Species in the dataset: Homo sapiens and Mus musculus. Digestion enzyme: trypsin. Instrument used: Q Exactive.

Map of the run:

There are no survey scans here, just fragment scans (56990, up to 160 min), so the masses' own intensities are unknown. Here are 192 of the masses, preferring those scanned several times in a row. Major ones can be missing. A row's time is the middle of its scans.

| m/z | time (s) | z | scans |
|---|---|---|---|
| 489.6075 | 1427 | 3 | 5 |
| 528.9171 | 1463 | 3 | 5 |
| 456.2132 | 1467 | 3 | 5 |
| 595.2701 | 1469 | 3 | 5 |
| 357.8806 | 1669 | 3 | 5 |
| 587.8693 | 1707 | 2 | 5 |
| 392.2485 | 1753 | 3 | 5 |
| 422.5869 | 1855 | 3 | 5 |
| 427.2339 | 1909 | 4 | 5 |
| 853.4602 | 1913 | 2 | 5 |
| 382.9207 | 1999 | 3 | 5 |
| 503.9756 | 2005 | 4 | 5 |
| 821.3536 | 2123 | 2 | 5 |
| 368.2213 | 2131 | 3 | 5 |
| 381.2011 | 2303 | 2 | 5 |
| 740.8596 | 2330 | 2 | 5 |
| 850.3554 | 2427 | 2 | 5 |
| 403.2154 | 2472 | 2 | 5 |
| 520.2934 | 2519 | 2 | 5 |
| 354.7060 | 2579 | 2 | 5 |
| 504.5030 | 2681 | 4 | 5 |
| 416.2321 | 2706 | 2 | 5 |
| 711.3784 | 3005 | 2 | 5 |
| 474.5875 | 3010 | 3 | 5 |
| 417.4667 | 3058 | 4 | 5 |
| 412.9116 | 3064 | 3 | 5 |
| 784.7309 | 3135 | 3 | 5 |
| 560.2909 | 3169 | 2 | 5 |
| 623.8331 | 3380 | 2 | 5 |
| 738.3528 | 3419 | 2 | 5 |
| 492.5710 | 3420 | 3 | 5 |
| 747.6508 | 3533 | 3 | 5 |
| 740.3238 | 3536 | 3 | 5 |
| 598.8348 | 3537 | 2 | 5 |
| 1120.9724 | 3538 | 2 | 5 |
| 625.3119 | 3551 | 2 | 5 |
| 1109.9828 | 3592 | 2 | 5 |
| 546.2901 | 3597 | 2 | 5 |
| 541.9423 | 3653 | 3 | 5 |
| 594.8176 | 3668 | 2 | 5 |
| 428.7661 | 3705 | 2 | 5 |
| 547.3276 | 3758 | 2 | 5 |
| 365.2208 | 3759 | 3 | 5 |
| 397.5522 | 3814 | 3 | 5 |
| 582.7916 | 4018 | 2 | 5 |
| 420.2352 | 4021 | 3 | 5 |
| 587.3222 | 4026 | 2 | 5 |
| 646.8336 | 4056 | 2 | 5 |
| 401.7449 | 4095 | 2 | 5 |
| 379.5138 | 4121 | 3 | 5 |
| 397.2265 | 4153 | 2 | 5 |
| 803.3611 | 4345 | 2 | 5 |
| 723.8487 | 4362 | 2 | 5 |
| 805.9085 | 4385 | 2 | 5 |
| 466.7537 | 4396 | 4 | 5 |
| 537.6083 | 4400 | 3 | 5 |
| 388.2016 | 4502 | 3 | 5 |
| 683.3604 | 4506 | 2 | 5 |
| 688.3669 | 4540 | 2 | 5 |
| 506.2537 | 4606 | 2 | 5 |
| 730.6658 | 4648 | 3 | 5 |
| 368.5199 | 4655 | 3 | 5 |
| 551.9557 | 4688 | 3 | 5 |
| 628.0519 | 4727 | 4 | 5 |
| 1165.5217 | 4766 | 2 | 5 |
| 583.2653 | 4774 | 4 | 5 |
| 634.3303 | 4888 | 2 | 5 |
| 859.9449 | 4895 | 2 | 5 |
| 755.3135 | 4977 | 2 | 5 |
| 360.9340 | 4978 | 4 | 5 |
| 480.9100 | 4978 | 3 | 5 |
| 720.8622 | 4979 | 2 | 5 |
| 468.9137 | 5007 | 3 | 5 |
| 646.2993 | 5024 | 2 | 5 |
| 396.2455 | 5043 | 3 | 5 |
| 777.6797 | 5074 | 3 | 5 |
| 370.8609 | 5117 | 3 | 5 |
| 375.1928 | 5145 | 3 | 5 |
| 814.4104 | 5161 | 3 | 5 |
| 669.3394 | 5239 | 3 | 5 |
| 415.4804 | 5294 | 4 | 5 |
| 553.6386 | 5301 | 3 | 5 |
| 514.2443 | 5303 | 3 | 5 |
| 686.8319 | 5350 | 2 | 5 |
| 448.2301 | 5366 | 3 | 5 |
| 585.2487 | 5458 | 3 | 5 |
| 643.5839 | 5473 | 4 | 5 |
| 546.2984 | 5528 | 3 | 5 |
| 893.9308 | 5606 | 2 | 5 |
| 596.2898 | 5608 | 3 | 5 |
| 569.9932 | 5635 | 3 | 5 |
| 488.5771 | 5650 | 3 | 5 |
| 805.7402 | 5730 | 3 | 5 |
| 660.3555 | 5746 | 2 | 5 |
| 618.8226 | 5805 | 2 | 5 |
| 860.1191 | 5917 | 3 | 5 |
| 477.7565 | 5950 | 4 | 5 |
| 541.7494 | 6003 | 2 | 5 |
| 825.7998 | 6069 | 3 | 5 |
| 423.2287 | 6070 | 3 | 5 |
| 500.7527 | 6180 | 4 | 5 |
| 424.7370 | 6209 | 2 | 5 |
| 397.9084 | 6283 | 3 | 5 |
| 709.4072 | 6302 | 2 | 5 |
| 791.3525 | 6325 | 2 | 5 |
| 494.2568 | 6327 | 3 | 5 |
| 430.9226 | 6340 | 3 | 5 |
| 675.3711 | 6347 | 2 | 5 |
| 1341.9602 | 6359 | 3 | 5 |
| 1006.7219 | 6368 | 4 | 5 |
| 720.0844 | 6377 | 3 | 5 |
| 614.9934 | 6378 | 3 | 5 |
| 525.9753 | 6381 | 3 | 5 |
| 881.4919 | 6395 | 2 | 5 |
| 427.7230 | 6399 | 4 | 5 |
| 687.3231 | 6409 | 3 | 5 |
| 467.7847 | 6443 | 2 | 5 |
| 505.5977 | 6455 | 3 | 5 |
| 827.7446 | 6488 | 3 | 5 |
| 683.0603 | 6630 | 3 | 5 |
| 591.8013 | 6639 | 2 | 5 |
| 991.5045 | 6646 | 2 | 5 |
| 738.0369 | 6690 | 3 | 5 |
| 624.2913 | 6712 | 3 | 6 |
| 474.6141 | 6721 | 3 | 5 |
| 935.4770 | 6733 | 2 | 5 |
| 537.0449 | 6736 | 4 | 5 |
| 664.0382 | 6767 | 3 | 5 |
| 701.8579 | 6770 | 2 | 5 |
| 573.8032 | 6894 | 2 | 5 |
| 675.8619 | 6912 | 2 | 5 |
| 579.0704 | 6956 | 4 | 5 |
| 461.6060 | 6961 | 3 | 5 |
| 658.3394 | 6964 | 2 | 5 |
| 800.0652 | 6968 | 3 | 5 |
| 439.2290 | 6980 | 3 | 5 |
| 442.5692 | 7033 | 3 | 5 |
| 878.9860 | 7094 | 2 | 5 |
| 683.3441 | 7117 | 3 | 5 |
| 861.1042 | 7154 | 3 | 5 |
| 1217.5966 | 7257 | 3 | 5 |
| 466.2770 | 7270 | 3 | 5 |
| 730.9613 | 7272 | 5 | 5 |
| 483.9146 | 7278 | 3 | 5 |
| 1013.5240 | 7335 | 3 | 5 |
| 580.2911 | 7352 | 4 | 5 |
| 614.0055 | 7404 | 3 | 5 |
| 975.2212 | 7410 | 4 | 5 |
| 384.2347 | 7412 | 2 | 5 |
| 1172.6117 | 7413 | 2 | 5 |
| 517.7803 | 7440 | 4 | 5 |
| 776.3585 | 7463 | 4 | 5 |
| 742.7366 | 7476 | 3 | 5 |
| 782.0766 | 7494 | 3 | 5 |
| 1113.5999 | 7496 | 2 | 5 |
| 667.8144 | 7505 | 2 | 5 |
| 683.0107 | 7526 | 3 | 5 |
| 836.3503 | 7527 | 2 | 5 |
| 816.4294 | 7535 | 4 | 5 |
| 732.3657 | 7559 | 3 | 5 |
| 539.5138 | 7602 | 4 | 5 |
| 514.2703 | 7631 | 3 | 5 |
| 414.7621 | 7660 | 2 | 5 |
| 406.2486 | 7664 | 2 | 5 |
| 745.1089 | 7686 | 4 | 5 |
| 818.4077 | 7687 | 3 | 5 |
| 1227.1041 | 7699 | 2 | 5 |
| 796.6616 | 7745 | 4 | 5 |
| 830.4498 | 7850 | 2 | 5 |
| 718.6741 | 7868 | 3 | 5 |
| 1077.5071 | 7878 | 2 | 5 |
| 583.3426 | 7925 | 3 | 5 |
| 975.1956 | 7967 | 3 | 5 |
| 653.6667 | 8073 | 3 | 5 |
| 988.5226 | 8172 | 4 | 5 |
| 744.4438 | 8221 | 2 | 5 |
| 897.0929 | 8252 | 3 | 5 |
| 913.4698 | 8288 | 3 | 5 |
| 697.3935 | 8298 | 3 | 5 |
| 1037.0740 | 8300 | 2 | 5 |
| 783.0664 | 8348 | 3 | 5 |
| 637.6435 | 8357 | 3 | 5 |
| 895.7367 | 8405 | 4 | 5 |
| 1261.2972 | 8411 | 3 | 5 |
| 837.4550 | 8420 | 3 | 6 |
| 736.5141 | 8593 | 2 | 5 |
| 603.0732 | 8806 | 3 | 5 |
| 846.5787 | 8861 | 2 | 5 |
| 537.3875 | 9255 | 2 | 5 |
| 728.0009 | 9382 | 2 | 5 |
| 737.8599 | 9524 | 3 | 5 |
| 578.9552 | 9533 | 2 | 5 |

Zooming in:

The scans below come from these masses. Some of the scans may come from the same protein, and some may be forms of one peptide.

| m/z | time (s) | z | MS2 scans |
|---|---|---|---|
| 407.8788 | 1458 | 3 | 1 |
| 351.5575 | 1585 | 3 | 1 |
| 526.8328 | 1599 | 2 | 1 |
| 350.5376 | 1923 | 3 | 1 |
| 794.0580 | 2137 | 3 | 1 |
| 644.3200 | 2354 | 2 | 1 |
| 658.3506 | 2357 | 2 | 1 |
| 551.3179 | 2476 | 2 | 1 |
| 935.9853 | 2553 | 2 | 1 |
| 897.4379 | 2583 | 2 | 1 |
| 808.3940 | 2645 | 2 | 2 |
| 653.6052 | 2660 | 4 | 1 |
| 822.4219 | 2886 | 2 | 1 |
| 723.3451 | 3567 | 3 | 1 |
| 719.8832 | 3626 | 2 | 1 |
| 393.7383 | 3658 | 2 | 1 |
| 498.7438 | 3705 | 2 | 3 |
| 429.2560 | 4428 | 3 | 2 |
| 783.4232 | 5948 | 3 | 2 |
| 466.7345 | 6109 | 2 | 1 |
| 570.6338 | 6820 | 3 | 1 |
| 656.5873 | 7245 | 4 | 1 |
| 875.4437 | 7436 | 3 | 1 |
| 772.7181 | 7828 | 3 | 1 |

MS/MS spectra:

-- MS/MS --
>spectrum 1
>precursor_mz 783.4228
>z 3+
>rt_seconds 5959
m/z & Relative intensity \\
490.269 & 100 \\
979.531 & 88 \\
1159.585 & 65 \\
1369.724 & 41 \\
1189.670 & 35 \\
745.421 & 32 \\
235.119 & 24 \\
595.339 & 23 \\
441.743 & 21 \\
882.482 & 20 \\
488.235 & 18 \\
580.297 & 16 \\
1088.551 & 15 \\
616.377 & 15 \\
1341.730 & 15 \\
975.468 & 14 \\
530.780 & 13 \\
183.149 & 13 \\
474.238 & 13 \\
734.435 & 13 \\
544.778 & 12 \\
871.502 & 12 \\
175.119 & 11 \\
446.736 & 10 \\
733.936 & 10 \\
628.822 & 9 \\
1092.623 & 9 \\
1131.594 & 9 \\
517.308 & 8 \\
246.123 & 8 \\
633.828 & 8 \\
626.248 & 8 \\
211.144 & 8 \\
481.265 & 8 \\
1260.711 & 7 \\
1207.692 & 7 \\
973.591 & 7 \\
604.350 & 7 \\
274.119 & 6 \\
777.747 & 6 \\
Ranked matches:
1) TSNASRPNFLAPLPHEVTQLR (near certain)
From: SH3 and PX domain-containing protein 2B (SH3PXD2B, A1X283)
Peak identities:
| m/z | ion |
|---|---|
| 490.269 | y8²⁺ |
| 979.531 | y8 |
| 1159.585 | b11 |
| 1369.724 | b13 |
| 1189.670 | y10 |
| 745.421 | y6 |
| 235.119 | internal PH |
| 595.339 | y10²⁺ |
| 441.743 | y7²⁺ |
| 882.482 | y7 |
| 488.235 | b9²⁺ |
| 580.297 | b11²⁺ |
| 1088.551 | b10 |
| 616.377 | y5 |
| 1341.730 | a13 |
| 975.468 | b9 |
| 183.149 | internal PL-CO |
| 544.778 | b10²⁺ |
| 175.119 | y1 |
| 628.822 | b12²⁺ |
| 1092.623 | y9 |
| 1131.594 | a11 |
| 517.308 | y4 |
| 211.144 | internal PL |
| 481.265 | y8-H2O²⁺ |
| 1260.711 | y11 |
| 777.747 | p-NH3³⁺ |

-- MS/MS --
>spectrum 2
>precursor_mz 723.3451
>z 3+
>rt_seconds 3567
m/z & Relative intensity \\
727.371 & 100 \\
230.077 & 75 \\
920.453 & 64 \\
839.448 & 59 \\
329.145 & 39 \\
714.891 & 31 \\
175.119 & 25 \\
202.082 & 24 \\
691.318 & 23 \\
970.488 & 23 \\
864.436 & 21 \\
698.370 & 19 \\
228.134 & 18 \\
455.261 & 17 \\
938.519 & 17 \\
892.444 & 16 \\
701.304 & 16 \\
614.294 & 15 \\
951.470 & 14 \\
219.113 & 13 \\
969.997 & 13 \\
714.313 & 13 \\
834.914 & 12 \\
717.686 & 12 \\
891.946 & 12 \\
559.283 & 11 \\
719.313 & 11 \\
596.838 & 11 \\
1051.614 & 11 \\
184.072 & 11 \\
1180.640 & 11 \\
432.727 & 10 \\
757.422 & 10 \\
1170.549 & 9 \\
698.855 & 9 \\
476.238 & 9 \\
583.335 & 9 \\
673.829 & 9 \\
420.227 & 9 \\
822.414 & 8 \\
Ranked matches:
1) NDVGGGGSESQELVPRPGGNNK (very likely)
From: Smad nuclear-interacting protein 1 (SNIP1, Q8TAD8)
Peak identities:
| m/z | ion |
|---|---|
| 230.077 | b2 |
| 920.453 | y19²⁺ |
| 839.448 | y8 |
| 329.145 | b3 |
| 202.082 | a2 |
| 698.370 | y13²⁺ |
| 938.519 | y9 |
| 892.444 | y18²⁺ isotope |
| 969.997 | y20²⁺ |
| 834.914 | y16²⁺ |
| 891.946 | y18²⁺ |
| 1051.614 | y10 |
| 1180.640 | y11 |
| 420.227 | y8²⁺ |
| 822.414 | y8-NH3 |

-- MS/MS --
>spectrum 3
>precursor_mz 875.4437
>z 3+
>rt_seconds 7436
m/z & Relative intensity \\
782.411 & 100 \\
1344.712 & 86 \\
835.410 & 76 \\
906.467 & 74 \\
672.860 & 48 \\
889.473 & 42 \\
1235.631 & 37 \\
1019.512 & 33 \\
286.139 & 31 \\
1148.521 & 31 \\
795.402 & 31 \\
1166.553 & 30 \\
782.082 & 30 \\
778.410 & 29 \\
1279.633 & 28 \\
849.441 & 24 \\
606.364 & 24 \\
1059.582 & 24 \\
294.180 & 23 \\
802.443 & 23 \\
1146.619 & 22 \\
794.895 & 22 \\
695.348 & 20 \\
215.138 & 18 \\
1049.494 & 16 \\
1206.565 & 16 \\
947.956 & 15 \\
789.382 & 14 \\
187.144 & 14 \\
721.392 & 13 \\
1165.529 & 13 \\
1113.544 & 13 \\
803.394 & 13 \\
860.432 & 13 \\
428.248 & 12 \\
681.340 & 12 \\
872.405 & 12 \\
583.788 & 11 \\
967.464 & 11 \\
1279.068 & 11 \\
Ranked matches:
1) VGELKDDDFEKISELGAGN[+0.9840]GGVVFK (near certain)
From: Dual specificity mitogen-activated protein kinase kinase 1 (MAP2K1, Q02750)
Peak identities:
| m/z | ion |
|---|---|
| 906.467 | y10 |
| 1235.631 | y13 |
| 286.139 | b3 |
| 1148.521 | b10 |
| 778.410 | y8 |
| 849.441 | y9 |
| 606.364 | y6 |
| 294.180 | y2 |
| 695.348 | b12²⁺ |
| 1049.494 | y20²⁺ |
| 721.392 | y7 |
| 1113.544 | y21²⁺ |
| 803.394 | b14²⁺ |
| 428.248 | internal GELK |
| 872.405 | b8 |

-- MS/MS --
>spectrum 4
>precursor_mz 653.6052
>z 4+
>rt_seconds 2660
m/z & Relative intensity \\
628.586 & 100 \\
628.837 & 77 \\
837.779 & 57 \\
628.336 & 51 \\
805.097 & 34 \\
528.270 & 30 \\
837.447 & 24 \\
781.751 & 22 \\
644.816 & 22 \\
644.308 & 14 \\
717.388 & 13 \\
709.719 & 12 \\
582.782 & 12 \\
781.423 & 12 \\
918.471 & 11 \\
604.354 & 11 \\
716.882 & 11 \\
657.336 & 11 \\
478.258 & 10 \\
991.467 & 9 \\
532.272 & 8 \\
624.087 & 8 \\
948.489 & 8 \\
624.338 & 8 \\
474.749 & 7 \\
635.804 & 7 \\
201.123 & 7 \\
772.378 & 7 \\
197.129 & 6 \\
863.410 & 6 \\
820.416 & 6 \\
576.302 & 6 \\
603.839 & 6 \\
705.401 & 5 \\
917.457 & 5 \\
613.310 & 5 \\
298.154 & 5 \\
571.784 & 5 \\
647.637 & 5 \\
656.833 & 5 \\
Ranked matches: no peptide assigned

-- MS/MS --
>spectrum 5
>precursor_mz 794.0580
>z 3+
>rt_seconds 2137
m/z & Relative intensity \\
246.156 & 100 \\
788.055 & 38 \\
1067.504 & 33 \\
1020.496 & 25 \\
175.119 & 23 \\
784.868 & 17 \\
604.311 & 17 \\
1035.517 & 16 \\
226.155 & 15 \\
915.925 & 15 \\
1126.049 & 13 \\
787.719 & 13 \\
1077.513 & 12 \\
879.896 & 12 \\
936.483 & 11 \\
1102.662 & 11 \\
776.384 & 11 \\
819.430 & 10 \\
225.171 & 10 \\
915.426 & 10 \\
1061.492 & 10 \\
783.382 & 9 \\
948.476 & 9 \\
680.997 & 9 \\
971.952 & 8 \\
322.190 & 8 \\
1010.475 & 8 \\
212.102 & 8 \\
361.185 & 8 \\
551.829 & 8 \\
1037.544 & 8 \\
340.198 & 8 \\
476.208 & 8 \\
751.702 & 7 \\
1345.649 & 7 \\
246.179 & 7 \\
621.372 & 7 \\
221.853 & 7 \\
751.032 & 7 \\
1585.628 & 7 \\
Ranked matches:
1) KPNPLANSNTSGYSESKKDDAR selected as M+1 (near certain)
From: E3 ubiquitin-protein ligase TRIP12 (TRIP12, Q14669)
Peak identities:
| m/z | ion |
|---|---|
| 246.156 | y2 |
| 788.055 | p-NH3³⁺ |
| 1067.504 | b20²⁺ |
| 1020.496 | y19²⁺ |
| 175.119 | y1 |
| 604.311 | y5 |
| 1035.517 | y9 |
| 226.155 | b2 |
| 915.925 | y17²⁺ isotope |
| 1126.049 | y21²⁺ |
| 787.719 | p-H2O³⁺ |
| 1077.513 | y20²⁺ |
| 879.896 | y16²⁺ |
| 936.483 | b9 |
| 819.430 | y7 |
| 915.426 | y17²⁺ |
| 948.476 | y8 |
| 971.952 | y18²⁺ |
| 322.190 | b3-H2O |
| 212.102 | internal PN |
| 361.185 | y3 |
| 1037.544 | b10 |
| 340.198 | b3 |
| 476.208 | y4 |
| 621.372 | b6 |

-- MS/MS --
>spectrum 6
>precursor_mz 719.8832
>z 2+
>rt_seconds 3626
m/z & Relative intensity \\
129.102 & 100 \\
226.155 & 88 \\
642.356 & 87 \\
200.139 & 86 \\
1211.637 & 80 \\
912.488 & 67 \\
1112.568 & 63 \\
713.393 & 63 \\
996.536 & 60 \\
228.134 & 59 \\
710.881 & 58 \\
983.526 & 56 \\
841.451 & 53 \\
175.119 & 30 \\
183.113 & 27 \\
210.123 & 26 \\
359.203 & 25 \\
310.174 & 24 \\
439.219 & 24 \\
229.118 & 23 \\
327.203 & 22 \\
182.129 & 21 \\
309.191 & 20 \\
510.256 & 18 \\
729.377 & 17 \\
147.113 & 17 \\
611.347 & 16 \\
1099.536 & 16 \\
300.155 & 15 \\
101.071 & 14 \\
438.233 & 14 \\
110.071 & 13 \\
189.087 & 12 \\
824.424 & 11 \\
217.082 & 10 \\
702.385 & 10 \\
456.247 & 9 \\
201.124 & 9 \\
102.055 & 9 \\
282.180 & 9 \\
Ranked matches:
1) QVVEAAQAPIQER (near certain)
From: Ladinin-1 (LAD1, O00515)
Peak identities:
| m/z | ion |
|---|---|
| 642.356 | y5 |
| 200.139 | a2 |
| 1211.637 | y11 |
| 912.488 | y8 |
| 1112.568 | y10 |
| 713.393 | y6 |
| 228.134 | b2 |
| 710.881 | p-H2O²⁺ |
| 983.526 | y9 |
| 841.451 | y7 |
| 175.119 | y1 |
| 210.123 | b2-H2O |
| 310.174 | b3-NH3 |
| 439.219 | b4-NH3 |
| 229.118 | internal VE |
| 327.203 | b3 |
| 309.191 | b3-H2O |
| 510.256 | b5-NH3 |
| 300.155 | internal VEA |
| 101.071 | a1 |
| 438.233 | b4-H2O |
| 824.424 | y7-NH3 |
| 456.247 | b4 |
| 201.124 | internal VE-CO |
| 102.055 | imm E |
| 282.180 | internal API |

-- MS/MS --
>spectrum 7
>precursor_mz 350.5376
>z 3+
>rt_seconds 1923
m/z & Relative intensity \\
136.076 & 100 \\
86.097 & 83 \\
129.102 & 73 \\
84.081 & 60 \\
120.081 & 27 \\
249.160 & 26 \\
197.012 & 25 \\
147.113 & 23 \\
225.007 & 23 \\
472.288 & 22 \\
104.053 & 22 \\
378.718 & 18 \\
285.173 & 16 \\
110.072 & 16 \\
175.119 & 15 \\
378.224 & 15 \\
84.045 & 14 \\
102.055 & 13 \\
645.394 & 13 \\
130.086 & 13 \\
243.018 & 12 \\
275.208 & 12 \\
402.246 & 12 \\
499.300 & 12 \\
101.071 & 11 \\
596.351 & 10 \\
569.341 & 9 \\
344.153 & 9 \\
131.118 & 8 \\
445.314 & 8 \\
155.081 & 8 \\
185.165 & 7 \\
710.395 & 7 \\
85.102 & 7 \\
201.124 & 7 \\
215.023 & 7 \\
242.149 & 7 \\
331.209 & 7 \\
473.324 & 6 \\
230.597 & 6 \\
Ranked matches:
1) YLQAEAVKK (near certain)
From: Sentrin-specific protease 3 (SENP3, Q9H4L4)
Peak identities:
| m/z | ion |
|---|---|
| 136.076 | imm Y |
| 86.097 | imm L/I |
| 129.102 | y1-H2O |
| 84.081 | imm K-NH3 |
| 249.160 | a2 |
| 147.113 | y1 |
| 378.718 | y7-NH3²⁺ |
| 378.224 | y7-H2O²⁺ |
| 84.045 | imm E-H2O |
| 102.055 | imm E |
| 645.394 | y6 |
| 130.086 | y1-NH3 |
| 275.208 | y2 |
| 101.071 | imm Q |
| 445.314 | y4 |
Likely co-fragmented peptide: VLKNPPAGVR, charge 3, m/z 350.89; its peaks: y1 175.119, y3 331.209, y4 402.246, y5 499.300, y6 596.351, y7 710.395

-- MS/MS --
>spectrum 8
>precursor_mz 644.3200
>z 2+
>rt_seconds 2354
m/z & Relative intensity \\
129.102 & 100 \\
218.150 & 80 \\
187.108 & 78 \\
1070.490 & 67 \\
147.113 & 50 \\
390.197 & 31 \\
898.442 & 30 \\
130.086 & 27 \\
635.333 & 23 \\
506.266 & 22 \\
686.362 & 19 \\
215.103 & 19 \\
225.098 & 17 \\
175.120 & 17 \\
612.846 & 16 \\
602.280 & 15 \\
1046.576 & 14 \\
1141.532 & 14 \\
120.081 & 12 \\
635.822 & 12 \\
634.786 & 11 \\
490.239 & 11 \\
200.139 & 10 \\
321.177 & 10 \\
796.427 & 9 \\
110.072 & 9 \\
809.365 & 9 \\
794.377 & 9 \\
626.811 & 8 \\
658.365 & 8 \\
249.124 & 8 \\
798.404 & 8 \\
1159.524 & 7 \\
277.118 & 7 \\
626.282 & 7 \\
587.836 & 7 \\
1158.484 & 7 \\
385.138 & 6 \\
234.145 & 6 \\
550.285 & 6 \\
Ranked matches:
1) FEGRPVPDGDAK (near certain)
From: SH3 and PX domain-containing protein 2B (SH3PXD2B, A1X283)
Peak identities:
| m/z | ion |
|---|---|
| 129.102 | y1-H2O |
| 218.150 | y2 |
| 1070.490 | b10 |
| 147.113 | y1 |
| 390.197 | y4 |
| 898.442 | b8 |
| 130.086 | y1-NH3 |
| 506.266 | y10²⁺ |
| 686.362 | b6 |
| 602.280 | y6 |
| 1141.532 | b11 |
| 120.081 | imm F |
| 490.239 | b4 |
| 200.139 | y2-H2O |
| 658.365 | a6 |
| 249.124 | a2 |
| 798.404 | y8 |
| 277.118 | b2 |
| 385.138 | internal PDGD |

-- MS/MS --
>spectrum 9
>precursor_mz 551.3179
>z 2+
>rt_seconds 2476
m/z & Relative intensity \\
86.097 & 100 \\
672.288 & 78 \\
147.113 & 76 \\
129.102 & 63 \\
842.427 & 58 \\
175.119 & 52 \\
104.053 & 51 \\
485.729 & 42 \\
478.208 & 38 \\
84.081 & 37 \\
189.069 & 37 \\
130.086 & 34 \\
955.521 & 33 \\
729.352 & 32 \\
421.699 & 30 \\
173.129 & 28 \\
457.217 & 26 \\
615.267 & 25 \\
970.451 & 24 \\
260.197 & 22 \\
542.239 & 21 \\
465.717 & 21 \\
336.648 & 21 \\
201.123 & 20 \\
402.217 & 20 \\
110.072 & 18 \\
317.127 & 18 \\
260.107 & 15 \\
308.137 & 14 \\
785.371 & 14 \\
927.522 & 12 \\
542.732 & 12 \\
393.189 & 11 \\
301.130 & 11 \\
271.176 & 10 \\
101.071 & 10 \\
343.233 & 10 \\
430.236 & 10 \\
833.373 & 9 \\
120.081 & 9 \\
Ranked matches:
1) TVNREELLK (near certain)
From: E3 ubiquitin-protein ligase TRIP12 (TRIP12, Q14669)
Peak identities:
| m/z | ion |
|---|---|
| 86.097 | imm L/I |
| 147.113 | y1 |
| 129.102 | y1-H2O |
| 84.081 | imm K-NH3 |
| 130.086 | y1-NH3 |
| 955.521 | b8 |
| 729.352 | b6 |
| 173.129 | a2 |
| 260.197 | y2 |
| 201.123 | b2 |
| 927.522 | a8 |
Likely co-fragmented peptide: MGAGLGHGMDR, charge 2, m/z 551.25; its peaks: y1 175.119, b2 189.069, b3 260.107, b4 317.127, y4 478.208, y5 615.267, y6 672.288, y7 785.371, y10 970.451

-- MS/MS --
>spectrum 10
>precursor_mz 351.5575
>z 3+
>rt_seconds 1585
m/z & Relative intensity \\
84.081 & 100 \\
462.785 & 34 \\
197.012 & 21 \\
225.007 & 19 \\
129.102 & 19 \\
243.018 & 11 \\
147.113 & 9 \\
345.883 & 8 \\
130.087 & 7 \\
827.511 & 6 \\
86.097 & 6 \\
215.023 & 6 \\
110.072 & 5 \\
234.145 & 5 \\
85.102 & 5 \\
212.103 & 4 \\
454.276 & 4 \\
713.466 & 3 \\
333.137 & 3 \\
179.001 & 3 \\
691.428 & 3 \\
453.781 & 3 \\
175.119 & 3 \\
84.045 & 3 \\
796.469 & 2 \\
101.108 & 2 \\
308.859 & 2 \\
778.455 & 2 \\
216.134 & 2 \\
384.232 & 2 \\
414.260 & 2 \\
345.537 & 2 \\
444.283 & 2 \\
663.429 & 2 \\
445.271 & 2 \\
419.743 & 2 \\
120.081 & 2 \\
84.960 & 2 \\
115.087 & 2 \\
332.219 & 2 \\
Ranked matches:
1) KPNLRPISK (near certain)
From: SH3 and PX domain-containing protein 2B (SH3PXD2B, A1X283)
Peak identities:
| m/z | ion |
|---|---|
| 84.081 | imm K-NH3 |
| 462.785 | y8²⁺ |
| 129.102 | y1-H2O |
| 147.113 | y1 |
| 345.883 | p-NH3³⁺ |
| 130.087 | y1-NH3 |
| 827.511 | y7 |
| 86.097 | imm L/I |
| 234.145 | y2 |
| 454.276 | y8-NH3²⁺ |
| 713.466 | y6 |
| 691.428 | internal PNLRPI |
| 453.781 | b8²⁺ |
| 101.108 | a1 |
| 308.859 | y8³⁺ |
| 216.134 | y2-H2O |
| 414.260 | y7²⁺ |
| 444.283 | y4 |
| 445.271 | b8-NH3²⁺ |

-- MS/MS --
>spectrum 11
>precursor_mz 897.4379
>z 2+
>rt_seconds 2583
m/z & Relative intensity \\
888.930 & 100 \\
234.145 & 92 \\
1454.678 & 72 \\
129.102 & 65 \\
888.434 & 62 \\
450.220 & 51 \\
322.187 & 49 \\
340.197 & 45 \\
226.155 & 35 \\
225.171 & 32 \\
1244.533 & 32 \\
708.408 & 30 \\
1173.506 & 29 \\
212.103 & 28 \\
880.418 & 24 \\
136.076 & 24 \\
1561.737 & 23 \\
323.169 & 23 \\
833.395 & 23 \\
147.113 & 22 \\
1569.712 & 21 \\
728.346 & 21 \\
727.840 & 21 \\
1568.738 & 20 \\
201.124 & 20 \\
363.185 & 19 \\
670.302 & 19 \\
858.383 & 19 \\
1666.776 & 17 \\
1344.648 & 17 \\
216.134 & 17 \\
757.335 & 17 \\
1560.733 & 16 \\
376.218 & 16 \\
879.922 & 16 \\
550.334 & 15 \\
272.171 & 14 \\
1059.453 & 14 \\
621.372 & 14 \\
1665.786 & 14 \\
Ranked matches:
1) KPNPLANSNTSGYSESK (near certain)
From: E3 ubiquitin-protein ligase TRIP12 (TRIP12, Q14669)
Peak identities:
| m/z | ion |
|---|---|
| 888.930 | p-NH3²⁺ |
| 234.145 | y2 |
| 1454.678 | y14 |
| 129.102 | y1-H2O |
| 888.434 | p-H2O²⁺ |
| 450.220 | y4 |
| 322.187 | b3-H2O |
| 340.197 | b3 |
| 226.155 | b2 |
| 1244.533 | y12 |
| 1173.506 | y11 |
| 212.103 | internal PN |
| 136.076 | imm Y |
| 1561.737 | b15 isotope |
| 323.169 | b3-NH3 |
| 833.395 | y16²⁺ |
| 147.113 | y1 |
| 728.346 | y14²⁺ isotope |
| 727.840 | y14²⁺ |
| 1568.738 | y15 |
| 363.185 | y3 |
| 670.302 | y6 |
| 858.383 | y8 |
| 1666.776 | y16 isotope |
| 1344.648 | b13 |
| 216.134 | y2-H2O |
| 757.335 | y7 |
| 1560.733 | b15 |
| 550.334 | b5 |
| 1059.453 | y10 |
| 621.372 | b6 |
| 1665.786 | y16 |

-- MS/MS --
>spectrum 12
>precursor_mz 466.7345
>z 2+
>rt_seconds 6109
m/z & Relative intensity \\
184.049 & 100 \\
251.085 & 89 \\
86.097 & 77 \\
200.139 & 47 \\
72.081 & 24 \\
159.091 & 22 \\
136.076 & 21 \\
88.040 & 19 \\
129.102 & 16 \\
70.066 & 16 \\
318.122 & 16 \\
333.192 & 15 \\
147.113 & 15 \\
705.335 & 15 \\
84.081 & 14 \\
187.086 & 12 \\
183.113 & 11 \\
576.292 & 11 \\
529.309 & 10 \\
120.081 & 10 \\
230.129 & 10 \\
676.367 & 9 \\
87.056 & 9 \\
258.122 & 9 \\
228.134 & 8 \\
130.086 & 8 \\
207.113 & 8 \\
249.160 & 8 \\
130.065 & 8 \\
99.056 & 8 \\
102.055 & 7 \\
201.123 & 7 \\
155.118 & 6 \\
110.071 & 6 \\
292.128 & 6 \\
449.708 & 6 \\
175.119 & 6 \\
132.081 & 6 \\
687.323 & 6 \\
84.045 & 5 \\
Ranked matches:
1) NLEGWWK (near certain)
From: SH3 and PX domain-containing protein 2B (SH3PXD2B, A1X283)
Peak identities:
| m/z | ion |
|---|---|
| 86.097 | imm L/I |
| 200.139 | a2 |
| 159.091 | imm W |
| 129.102 | y1-H2O |
| 333.192 | y2 |
| 147.113 | y1 |
| 705.335 | y5 |
| 84.081 | imm K-NH3 |
| 576.292 | y4 |
| 87.056 | a1 |
| 228.134 | b2 |
| 130.086 | y1-NH3 |
| 102.055 | imm E |
| 687.323 | y5-H2O |
| 84.045 | imm E-H2O |

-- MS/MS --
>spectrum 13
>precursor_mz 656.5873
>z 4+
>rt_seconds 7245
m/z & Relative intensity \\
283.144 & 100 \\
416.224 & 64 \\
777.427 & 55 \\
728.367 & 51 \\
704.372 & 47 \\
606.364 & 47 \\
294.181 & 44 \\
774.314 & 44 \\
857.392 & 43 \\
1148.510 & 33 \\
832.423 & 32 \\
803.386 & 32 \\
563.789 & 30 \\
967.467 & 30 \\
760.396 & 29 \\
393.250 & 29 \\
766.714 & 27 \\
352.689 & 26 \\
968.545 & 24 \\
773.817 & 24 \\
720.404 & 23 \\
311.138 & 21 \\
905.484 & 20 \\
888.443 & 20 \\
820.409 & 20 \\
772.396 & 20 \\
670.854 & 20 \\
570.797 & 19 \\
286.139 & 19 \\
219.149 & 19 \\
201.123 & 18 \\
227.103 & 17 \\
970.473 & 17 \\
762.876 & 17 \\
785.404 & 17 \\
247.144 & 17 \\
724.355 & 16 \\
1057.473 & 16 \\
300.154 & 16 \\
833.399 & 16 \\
Against scan 3, this peptide measures about 0.99 Da lighter. Shared peaks include that scan's b3, b10, b14²⁺, y2 and y6. Moved by the same mass: that scan's y7 to 720.404, y8 to 777.427, y10 to 905.484.
Ranked matches:
1) VGELKDDDFEKISELGAGNGGVVFK (very likely)
From: Dual specificity mitogen-activated protein kinase kinase 1 (MAP2K1, Q02750)
Peak identities:
| m/z | ion |
|---|---|
| 416.224 | y9-NH3²⁺ |
| 777.427 | y8 |
| 606.364 | y6 |
| 294.181 | y2 |
| 1148.510 | b10 |
| 803.386 | b14²⁺ |
| 760.396 | y8-NH3 |
| 393.250 | y3 |
| 720.404 | y7 |
| 905.484 | y10 |
| 888.443 | b16²⁺ |
| 286.139 | b3 |
| 300.154 | internal GEL |

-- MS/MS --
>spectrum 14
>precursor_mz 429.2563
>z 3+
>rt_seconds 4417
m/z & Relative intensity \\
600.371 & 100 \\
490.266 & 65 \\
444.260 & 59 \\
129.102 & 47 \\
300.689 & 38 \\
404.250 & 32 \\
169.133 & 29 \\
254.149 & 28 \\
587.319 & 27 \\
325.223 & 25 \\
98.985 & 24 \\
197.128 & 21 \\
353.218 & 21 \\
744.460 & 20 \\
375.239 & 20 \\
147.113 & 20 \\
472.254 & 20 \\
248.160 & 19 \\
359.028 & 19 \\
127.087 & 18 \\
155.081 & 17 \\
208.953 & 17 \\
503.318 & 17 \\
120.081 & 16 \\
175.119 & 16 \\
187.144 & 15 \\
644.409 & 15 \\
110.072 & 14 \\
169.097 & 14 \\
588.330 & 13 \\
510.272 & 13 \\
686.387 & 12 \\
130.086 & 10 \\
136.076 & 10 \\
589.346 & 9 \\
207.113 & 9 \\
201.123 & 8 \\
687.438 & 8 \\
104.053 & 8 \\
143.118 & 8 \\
Ranked matches:
1) KVFDPVPVGVTK (near certain)
From: ATP-dependent RNA helicase A (DHX9, Q08211)
Peak identities:
| m/z | ion |
|---|---|
| 600.371 | y6 |
| 490.266 | b4 |
| 129.102 | y1-H2O |
| 300.689 | y6²⁺ |
| 404.250 | y4 |
| 169.133 | internal PV-CO |
| 254.149 | internal PVG |
| 587.319 | b5 |
| 197.128 | internal PV |
| 353.218 | internal VPVG |
| 375.239 | b3 |
| 147.113 | y1 |
| 472.254 | b4-H2O |
| 248.160 | y2 |
| 503.318 | y5 |
| 120.081 | imm F |
| 686.387 | b6 |
| 130.086 | y1-NH3 |
| 201.123 | internal VT |

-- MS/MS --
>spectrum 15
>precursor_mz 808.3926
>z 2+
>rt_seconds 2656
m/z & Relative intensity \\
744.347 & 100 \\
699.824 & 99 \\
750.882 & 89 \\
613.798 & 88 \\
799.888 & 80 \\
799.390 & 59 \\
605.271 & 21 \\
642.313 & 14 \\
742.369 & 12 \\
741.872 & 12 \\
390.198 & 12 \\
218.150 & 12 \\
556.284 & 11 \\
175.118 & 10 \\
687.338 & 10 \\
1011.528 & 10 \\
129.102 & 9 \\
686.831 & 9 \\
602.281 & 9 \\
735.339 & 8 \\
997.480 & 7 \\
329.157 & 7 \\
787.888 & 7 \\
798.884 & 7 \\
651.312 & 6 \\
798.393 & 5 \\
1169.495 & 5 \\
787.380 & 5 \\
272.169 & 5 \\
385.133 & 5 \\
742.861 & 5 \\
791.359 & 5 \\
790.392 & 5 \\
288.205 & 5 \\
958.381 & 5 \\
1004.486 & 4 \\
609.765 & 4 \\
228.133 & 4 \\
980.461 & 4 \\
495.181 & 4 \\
Compared with scan 8, the neutral mass is about 328.15 Da heavier. The peaks in common include that scan's y2, y4, y6 and y8. Shifted by that mass: scan 8's b2 to 605.271 (b5 here).
Ranked matches:
1) DGRFEGRPVPDGDAK (near certain)
From: SH3 and PX domain-containing protein 2B (SH3PXD2B, A1X283)
Peak identities:
| m/z | ion |
|---|---|
| 699.824 | b13²⁺ |
| 750.882 | y14²⁺ |
| 613.798 | b11²⁺ |
| 799.888 | p-NH3²⁺ |
| 799.390 | p-H2O²⁺ |
| 605.271 | b5 |
| 642.313 | b12²⁺ |
| 742.369 | y14-NH3²⁺ |
| 741.872 | y14-H2O²⁺ |
| 390.198 | y4 |
| 218.150 | y2 |
| 556.284 | b10²⁺ |
| 1011.528 | y10 |
| 129.102 | y1-H2O |
| 602.281 | y6 |
| 735.339 | b14²⁺ |
| 997.480 | b9-NH3 |
| 329.157 | b3 |
| 798.393 | y8 |
| 385.133 | internal PDGD |

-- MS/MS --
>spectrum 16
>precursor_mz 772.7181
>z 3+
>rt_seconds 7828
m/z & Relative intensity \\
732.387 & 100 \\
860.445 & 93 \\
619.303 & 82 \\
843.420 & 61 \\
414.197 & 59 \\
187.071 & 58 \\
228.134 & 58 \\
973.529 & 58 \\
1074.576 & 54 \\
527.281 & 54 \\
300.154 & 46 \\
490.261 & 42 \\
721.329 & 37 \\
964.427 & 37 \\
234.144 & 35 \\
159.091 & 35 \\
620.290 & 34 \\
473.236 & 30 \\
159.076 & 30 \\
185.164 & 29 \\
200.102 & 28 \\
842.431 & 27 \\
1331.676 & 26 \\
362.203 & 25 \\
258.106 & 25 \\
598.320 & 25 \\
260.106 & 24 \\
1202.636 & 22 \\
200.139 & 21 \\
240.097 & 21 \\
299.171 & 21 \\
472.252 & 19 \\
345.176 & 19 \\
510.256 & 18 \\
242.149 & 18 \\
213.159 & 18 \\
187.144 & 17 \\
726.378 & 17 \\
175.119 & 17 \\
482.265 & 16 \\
Ranked matches:
1) DALNLAQMQEQTLQLEQQSK (near certain)
From: ATPase family AAA domain-containing protein 3A (ATAD3A, Q9NVI7) (or a close relative)
Peak identities:
| m/z | ion |
|---|---|
| 732.387 | y6 |
| 860.445 | y7 |
| 619.303 | y5 |
| 843.420 | y7-NH3 |
| 414.197 | b4 |
| 187.071 | b2 |
| 228.134 | internal LN |
| 973.529 | y8 |
| 1074.576 | y9 |
| 527.281 | b5 |
| 300.154 | b3 |
| 490.261 | y4 |
| 234.144 | y2 |
| 473.236 | y4-NH3 |
| 159.076 | a2 |
| 200.102 | internal AQ |
| 842.431 | y7-H2O |
| 1331.676 | y11 |
| 362.203 | y3 |
| 258.106 | internal QE |
| 598.320 | b6 |
| 260.106 | internal QM |
| 1202.636 | y10 |
| 200.139 | internal LN-CO |
| 240.097 | internal QE-H2O |
| 299.171 | internal ALN |
| 472.252 | y4-H2O |
| 345.176 | y3-NH3 |
| 510.256 | b5-NH3 |
| 242.149 | internal LQ |
| 726.378 | b7 |

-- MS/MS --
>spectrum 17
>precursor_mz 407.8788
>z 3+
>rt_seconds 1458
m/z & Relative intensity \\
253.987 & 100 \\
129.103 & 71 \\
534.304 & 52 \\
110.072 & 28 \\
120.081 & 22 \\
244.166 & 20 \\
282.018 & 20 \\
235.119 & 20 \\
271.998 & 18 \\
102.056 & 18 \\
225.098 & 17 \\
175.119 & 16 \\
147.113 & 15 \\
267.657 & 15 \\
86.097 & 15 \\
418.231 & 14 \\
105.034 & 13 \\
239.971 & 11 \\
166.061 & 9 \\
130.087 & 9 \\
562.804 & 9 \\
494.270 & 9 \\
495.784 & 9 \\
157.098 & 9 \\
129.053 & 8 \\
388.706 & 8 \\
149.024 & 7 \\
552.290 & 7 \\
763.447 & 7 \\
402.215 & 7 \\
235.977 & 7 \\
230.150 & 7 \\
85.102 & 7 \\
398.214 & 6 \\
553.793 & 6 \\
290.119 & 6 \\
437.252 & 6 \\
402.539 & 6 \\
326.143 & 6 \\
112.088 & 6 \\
Ranked matches:
1) RKEENFSSPK (very likely)
From: Structural maintenance of chromosomes protein 6 (SMC6, Q96SB8)
Peak identities:
| m/z | ion |
|---|---|
| 129.103 | y1-H2O |
| 120.081 | imm F |
| 244.166 | y2 |
| 102.056 | imm E |
| 147.113 | y1 |
| 418.231 | y4 |
| 130.087 | y1-NH3 |
| 157.098 | y3-H2O²⁺ |
| 112.088 | imm R-NH3 |

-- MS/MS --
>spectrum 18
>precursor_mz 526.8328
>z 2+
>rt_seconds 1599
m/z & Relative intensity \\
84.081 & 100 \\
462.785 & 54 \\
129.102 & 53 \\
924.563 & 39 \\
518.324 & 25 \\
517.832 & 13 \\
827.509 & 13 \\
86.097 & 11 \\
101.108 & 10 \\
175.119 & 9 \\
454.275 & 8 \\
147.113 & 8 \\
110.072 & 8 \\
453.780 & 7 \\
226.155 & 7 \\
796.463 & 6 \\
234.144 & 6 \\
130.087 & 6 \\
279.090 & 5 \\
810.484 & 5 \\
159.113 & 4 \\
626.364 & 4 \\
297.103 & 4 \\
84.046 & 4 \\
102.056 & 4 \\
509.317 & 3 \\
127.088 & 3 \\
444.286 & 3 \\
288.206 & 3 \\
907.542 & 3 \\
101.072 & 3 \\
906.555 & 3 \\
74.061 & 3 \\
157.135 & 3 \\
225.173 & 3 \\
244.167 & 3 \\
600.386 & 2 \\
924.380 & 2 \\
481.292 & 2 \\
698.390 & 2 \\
The same neutral mass as scan 10, in a different charge state and at about the same time. Shared peaks include that scan's b8²⁺, y1, y2, y4, y7 and y8²⁺.
Ranked matches:
1) KPNLRPISK (near certain)
From: SH3 and PX domain-containing protein 2B (SH3PXD2B, A1X283)
Peak identities:
| m/z | ion |
|---|---|
| 84.081 | imm K-NH3 |
| 462.785 | y8²⁺ |
| 129.102 | y1-H2O |
| 924.563 | y8 |
| 518.324 | p-NH3²⁺ |
| 517.832 | p-H2O²⁺ |
| 827.509 | y7 |
| 86.097 | imm L/I |
| 101.108 | a1 |
| 454.275 | y8-NH3²⁺ |
| 147.113 | y1 |
| 453.780 | b8²⁺ |
| 226.155 | b2 |
| 234.144 | y2 |
| 130.087 | y1-NH3 |
| 810.484 | y7-NH3 |
| 444.286 | y4 |
| 907.542 | y8-NH3 |
| 906.555 | b8 |
| 600.386 | y5 |
| 481.292 | internal PNLR |

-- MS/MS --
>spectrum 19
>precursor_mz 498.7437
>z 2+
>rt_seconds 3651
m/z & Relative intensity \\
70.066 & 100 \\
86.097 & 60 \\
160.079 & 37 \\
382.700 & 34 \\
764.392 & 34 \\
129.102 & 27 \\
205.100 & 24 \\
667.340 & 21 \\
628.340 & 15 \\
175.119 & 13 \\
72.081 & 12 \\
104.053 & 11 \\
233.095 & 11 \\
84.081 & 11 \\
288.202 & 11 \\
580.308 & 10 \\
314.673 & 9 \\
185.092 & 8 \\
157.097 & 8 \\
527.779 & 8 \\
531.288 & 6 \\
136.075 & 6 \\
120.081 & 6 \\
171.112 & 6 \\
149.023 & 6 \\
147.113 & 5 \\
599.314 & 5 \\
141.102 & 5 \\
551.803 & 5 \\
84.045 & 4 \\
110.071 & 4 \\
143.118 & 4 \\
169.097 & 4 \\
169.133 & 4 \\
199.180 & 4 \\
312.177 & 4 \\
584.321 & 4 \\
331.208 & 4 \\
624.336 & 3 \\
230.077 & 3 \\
Ranked matches:
1) MTPSYEIR (near certain)
From: ATP-dependent RNA helicase A (DHX9, Q08211)
Peak identities:
| m/z | ion |
|---|---|
| 70.066 | imm P |
| 86.097 | imm L/I |
| 382.700 | y6²⁺ |
| 764.392 | y6 |
| 205.100 | a2 |
| 667.340 | y5 |
| 175.119 | y1 |
| 104.053 | imm M |
| 233.095 | b2 |
| 288.202 | y2 |
| 580.308 | y4 |
| 185.092 | internal PS |
| 157.097 | internal PS-CO |
| 136.075 | imm Y |
| 84.045 | imm E-H2O |

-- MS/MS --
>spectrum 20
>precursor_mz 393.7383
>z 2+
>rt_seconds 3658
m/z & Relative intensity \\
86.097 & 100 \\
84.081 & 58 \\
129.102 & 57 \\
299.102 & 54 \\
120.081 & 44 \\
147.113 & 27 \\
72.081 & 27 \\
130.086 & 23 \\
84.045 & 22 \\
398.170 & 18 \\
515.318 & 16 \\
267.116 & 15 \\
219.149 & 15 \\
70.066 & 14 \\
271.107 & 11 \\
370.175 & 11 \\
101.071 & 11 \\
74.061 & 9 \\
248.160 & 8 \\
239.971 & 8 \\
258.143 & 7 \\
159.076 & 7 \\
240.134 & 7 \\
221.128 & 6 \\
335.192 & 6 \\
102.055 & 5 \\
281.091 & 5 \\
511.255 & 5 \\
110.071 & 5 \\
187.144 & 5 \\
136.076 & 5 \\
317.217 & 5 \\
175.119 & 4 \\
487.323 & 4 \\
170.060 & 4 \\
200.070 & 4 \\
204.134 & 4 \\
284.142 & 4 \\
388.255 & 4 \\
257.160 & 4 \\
Ranked matches:
1) TGIPTLGK (near certain)
From: Bifunctional methylenetetrahydrofolate dehydrogenase/cyclohydrolase, mitochondrial (MTHFD2, P13995)
Peak identities:
| m/z | ion |
|---|---|
| 86.097 | imm L/I |
| 84.081 | imm K-NH3 |
| 129.102 | y1-H2O |
| 147.113 | y1 |
| 130.086 | y1-NH3 |
| 515.318 | y5 |
| 70.066 | imm P |
| 74.061 | a1 |
| 159.076 | b2 |
| 317.217 | y3 |
| 204.134 | y2 |

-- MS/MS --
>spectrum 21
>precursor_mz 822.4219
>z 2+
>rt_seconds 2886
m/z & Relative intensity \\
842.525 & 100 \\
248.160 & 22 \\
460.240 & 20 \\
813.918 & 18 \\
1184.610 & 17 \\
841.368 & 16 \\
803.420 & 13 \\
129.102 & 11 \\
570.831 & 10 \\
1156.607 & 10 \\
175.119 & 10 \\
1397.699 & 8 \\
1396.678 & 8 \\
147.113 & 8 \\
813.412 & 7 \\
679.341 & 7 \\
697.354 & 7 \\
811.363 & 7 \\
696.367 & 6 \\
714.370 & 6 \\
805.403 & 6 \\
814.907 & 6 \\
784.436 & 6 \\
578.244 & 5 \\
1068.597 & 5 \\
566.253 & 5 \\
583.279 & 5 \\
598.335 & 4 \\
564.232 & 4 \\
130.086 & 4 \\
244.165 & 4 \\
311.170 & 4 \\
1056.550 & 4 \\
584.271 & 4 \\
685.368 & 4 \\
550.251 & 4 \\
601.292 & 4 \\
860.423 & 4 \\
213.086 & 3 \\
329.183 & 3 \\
Ranked matches:
1) RDINVSVGSQQPDTK (near certain)
From: Lipopolysaccharide-responsive and beige-like anchor protein (LRBA, P50851)
Peak identities:
| m/z | ion |
|---|---|
| 248.160 | y2 |
| 460.240 | y4 |
| 813.918 | p-NH3²⁺ |
| 1184.610 | b11 |
| 129.102 | y1-H2O |
| 1156.607 | a11 |
| 1396.678 | b13 |
| 147.113 | y1 |
| 813.412 | p-H2O²⁺ |
| 784.436 | b7 |
| 598.335 | b5 |
| 130.086 | y1-NH3 |
| 1056.550 | b10 |
| 685.368 | b6 |
| 860.423 | y8 |

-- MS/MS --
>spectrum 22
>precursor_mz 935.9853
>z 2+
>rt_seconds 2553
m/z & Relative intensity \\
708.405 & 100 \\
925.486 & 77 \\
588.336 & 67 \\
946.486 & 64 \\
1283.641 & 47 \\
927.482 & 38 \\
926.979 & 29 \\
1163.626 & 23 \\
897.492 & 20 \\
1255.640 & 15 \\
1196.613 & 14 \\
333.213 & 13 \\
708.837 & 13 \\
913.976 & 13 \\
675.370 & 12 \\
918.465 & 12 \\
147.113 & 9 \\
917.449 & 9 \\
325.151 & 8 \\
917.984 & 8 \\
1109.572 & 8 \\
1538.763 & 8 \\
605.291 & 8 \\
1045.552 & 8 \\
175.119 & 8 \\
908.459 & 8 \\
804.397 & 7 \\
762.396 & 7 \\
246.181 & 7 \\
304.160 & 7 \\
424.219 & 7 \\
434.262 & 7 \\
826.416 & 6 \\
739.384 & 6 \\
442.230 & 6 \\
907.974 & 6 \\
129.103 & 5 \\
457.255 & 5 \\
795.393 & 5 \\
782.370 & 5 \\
Ranked matches:
1) TQGR[+14.0157]GGPASVPSSSPGTSVK (very likely)
From: Cytoplasmic dynein 1 light intermediate chain 2 (DYNC1LI2, O43237)
Peak identities:
| m/z | ion |
|---|---|
| 925.486 | b10 |
| 588.336 | y6 |
| 946.486 | y10 |
| 1283.641 | b14 |
| 927.482 | p-NH3²⁺ |
| 926.979 | p-H2O²⁺ |
| 897.492 | a10 |
| 1255.640 | a14 |
| 1196.613 | b13 |
| 333.213 | y3 |
| 675.370 | y7 |
| 147.113 | y1 |
| 1109.572 | b12 |
| 1538.763 | b17 |
| 1045.552 | y11 |
| 908.459 | b10-NH3 |
| 804.397 | b18-H2O²⁺ |
| 762.396 | y8 |
| 246.181 | y2 |
| 434.262 | y4 |
| 826.416 | b9 |
| 739.384 | b8 |
| 442.230 | internal PGTSV |
| 129.103 | y1-H2O |
| 457.255 | b4 |

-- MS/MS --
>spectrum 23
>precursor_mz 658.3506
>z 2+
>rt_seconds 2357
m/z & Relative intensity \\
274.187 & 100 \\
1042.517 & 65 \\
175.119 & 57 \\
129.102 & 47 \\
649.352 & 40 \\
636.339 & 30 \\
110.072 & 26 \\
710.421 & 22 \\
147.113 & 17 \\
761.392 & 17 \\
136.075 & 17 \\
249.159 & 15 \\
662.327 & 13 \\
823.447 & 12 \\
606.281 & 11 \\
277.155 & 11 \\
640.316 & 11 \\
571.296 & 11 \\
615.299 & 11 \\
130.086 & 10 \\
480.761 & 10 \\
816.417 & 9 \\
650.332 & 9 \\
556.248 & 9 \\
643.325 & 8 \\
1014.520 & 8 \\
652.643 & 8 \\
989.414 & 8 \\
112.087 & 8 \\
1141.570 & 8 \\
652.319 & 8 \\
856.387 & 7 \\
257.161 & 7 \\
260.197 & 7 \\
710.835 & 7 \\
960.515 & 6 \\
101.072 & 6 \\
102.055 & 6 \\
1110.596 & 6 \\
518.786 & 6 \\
Ranked matches:
1) TSSSSRPLPEVR (very likely)
From: SH3 and PX domain-containing protein 2B (SH3PXD2B, A1X283)
Peak identities:
| m/z | ion |
|---|---|
| 274.187 | y2 |
| 1042.517 | b10 |
| 175.119 | y1 |
| 649.352 | p-H2O²⁺ |
| 710.421 | y6 |
| 606.281 | b6 |
| 571.296 | b11²⁺ |
| 816.417 | b8 |
| 1014.520 | a10 |
| 112.087 | imm R-NH3 |
| 1141.570 | b11 |
| 257.161 | y2-NH3 |
| 102.055 | imm E |
| 1110.596 | y10-NH3 |

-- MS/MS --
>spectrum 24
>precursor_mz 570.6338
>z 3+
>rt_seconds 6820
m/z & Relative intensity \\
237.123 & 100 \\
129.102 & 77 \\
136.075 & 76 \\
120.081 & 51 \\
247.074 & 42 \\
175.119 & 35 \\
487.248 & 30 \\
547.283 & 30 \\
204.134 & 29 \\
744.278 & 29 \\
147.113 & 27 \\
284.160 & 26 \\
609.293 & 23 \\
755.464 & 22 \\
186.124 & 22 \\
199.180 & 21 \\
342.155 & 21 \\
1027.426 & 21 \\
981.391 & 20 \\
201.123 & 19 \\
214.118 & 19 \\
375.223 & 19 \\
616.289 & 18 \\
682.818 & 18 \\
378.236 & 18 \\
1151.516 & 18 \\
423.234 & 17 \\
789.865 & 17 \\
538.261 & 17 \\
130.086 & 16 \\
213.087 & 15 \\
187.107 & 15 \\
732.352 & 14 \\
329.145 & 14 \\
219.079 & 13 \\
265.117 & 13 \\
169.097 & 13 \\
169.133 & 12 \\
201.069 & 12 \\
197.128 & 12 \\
Ranked matches:
1) TYGFHFTTPALVVEK (very likely)
From: Cytoplasmic dynein 1 light intermediate chain 2 (DYNC1LI2, O43237)
Peak identities:
| m/z | ion |
|---|---|
| 237.123 | a2 |
| 129.102 | y1-H2O |
| 136.075 | imm Y |
| 120.081 | imm F |
| 147.113 | y1 |
| 755.464 | y7 |
| 342.155 | internal GFH |
| 375.223 | y3 |
| 378.236 | y7²⁺ |
| 130.086 | y1-NH3 |
| 265.117 | b2 |

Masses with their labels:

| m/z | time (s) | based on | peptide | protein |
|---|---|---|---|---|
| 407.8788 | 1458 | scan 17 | RKEENFSSPK | SMC6 |
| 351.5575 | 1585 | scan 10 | KPNLRPISK | SH3PXD2B |
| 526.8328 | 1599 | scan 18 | KPNLRPISK | SH3PXD2B |
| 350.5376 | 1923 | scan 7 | YLQAEAVKK | SENP3 |
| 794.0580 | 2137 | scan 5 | KPNPLANSNTSGYSESKKDDAR selected as M+1 | TRIP12 |
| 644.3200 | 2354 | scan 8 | FEGRPVPDGDAK | SH3PXD2B |
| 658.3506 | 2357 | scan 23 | TSSSSRPLPEVR | SH3PXD2B |
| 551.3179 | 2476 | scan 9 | TVNREELLK | TRIP12 |
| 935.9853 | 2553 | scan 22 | TQGR[+14.0157]GGPASVPSSSPGTSVK | DYNC1LI2 |
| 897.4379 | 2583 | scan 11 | KPNPLANSNTSGYSESK | TRIP12 |
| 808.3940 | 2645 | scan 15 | DGRFEGRPVPDGDAK | SH3PXD2B |
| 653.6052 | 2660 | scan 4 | unlabelled | - |
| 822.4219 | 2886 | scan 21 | RDINVSVGSQQPDTK | LRBA |
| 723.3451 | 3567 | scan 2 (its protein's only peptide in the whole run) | NDVGGGGSESQELVPRPGGNNK | SNIP1 (rests on one peptide) |
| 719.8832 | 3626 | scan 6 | QVVEAAQAPIQER | LAD1 |
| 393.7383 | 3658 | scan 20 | TGIPTLGK | MTHFD2 |
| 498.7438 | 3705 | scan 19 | MTPSYEIR | DHX9 |
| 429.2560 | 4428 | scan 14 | KVFDPVPVGVTK | DHX9 |
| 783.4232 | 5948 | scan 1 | TSNASRPNFLAPLPHEVTQLR | SH3PXD2B |
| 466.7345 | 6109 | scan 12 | NLEGWWK | SH3PXD2B |
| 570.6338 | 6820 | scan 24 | TYGFHFTTPALVVEK | DYNC1LI2 |
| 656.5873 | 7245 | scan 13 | VGELKDDDFEKISELGAGNGGVVFK | MAP2K1 |
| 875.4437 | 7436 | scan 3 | VGELKDDDFEKISELGAGN[+0.9840]GGVVFK | MAP2K1 |
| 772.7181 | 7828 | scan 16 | DALNLAQMQEQTLQLEQQSK | ATAD3A (or a close relative) |

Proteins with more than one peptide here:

- Scans 1, 8, 10, 12, 15, 18 and 23: 6 peptides of SH3 and PX domain-containing protein 2B (SH3PXD2B, A1X283). These scans cover residues 254-260, 322-336, 428-448, 609-617 and 768-779 of its 911 residues.
- Scans 5, 9 and 11: 3 peptides of E3 ubiquitin-protein ligase TRIP12 (TRIP12, Q14669). These scans cover residues 799-820 and 1592-1600 of its 1992 residues.
- Scans 14 and 19: 2 peptides of ATP-dependent RNA helicase A (DHX9, Q08211). These scans cover residues 17-24 and 697-708 of its 1270 residues.
- Scans 22 and 24: 2 peptides of Cytoplasmic dynein 1 light intermediate chain 2 (DYNC1LI2, O43237). These scans cover residues 291-305 and 394-413 of its 492 residues.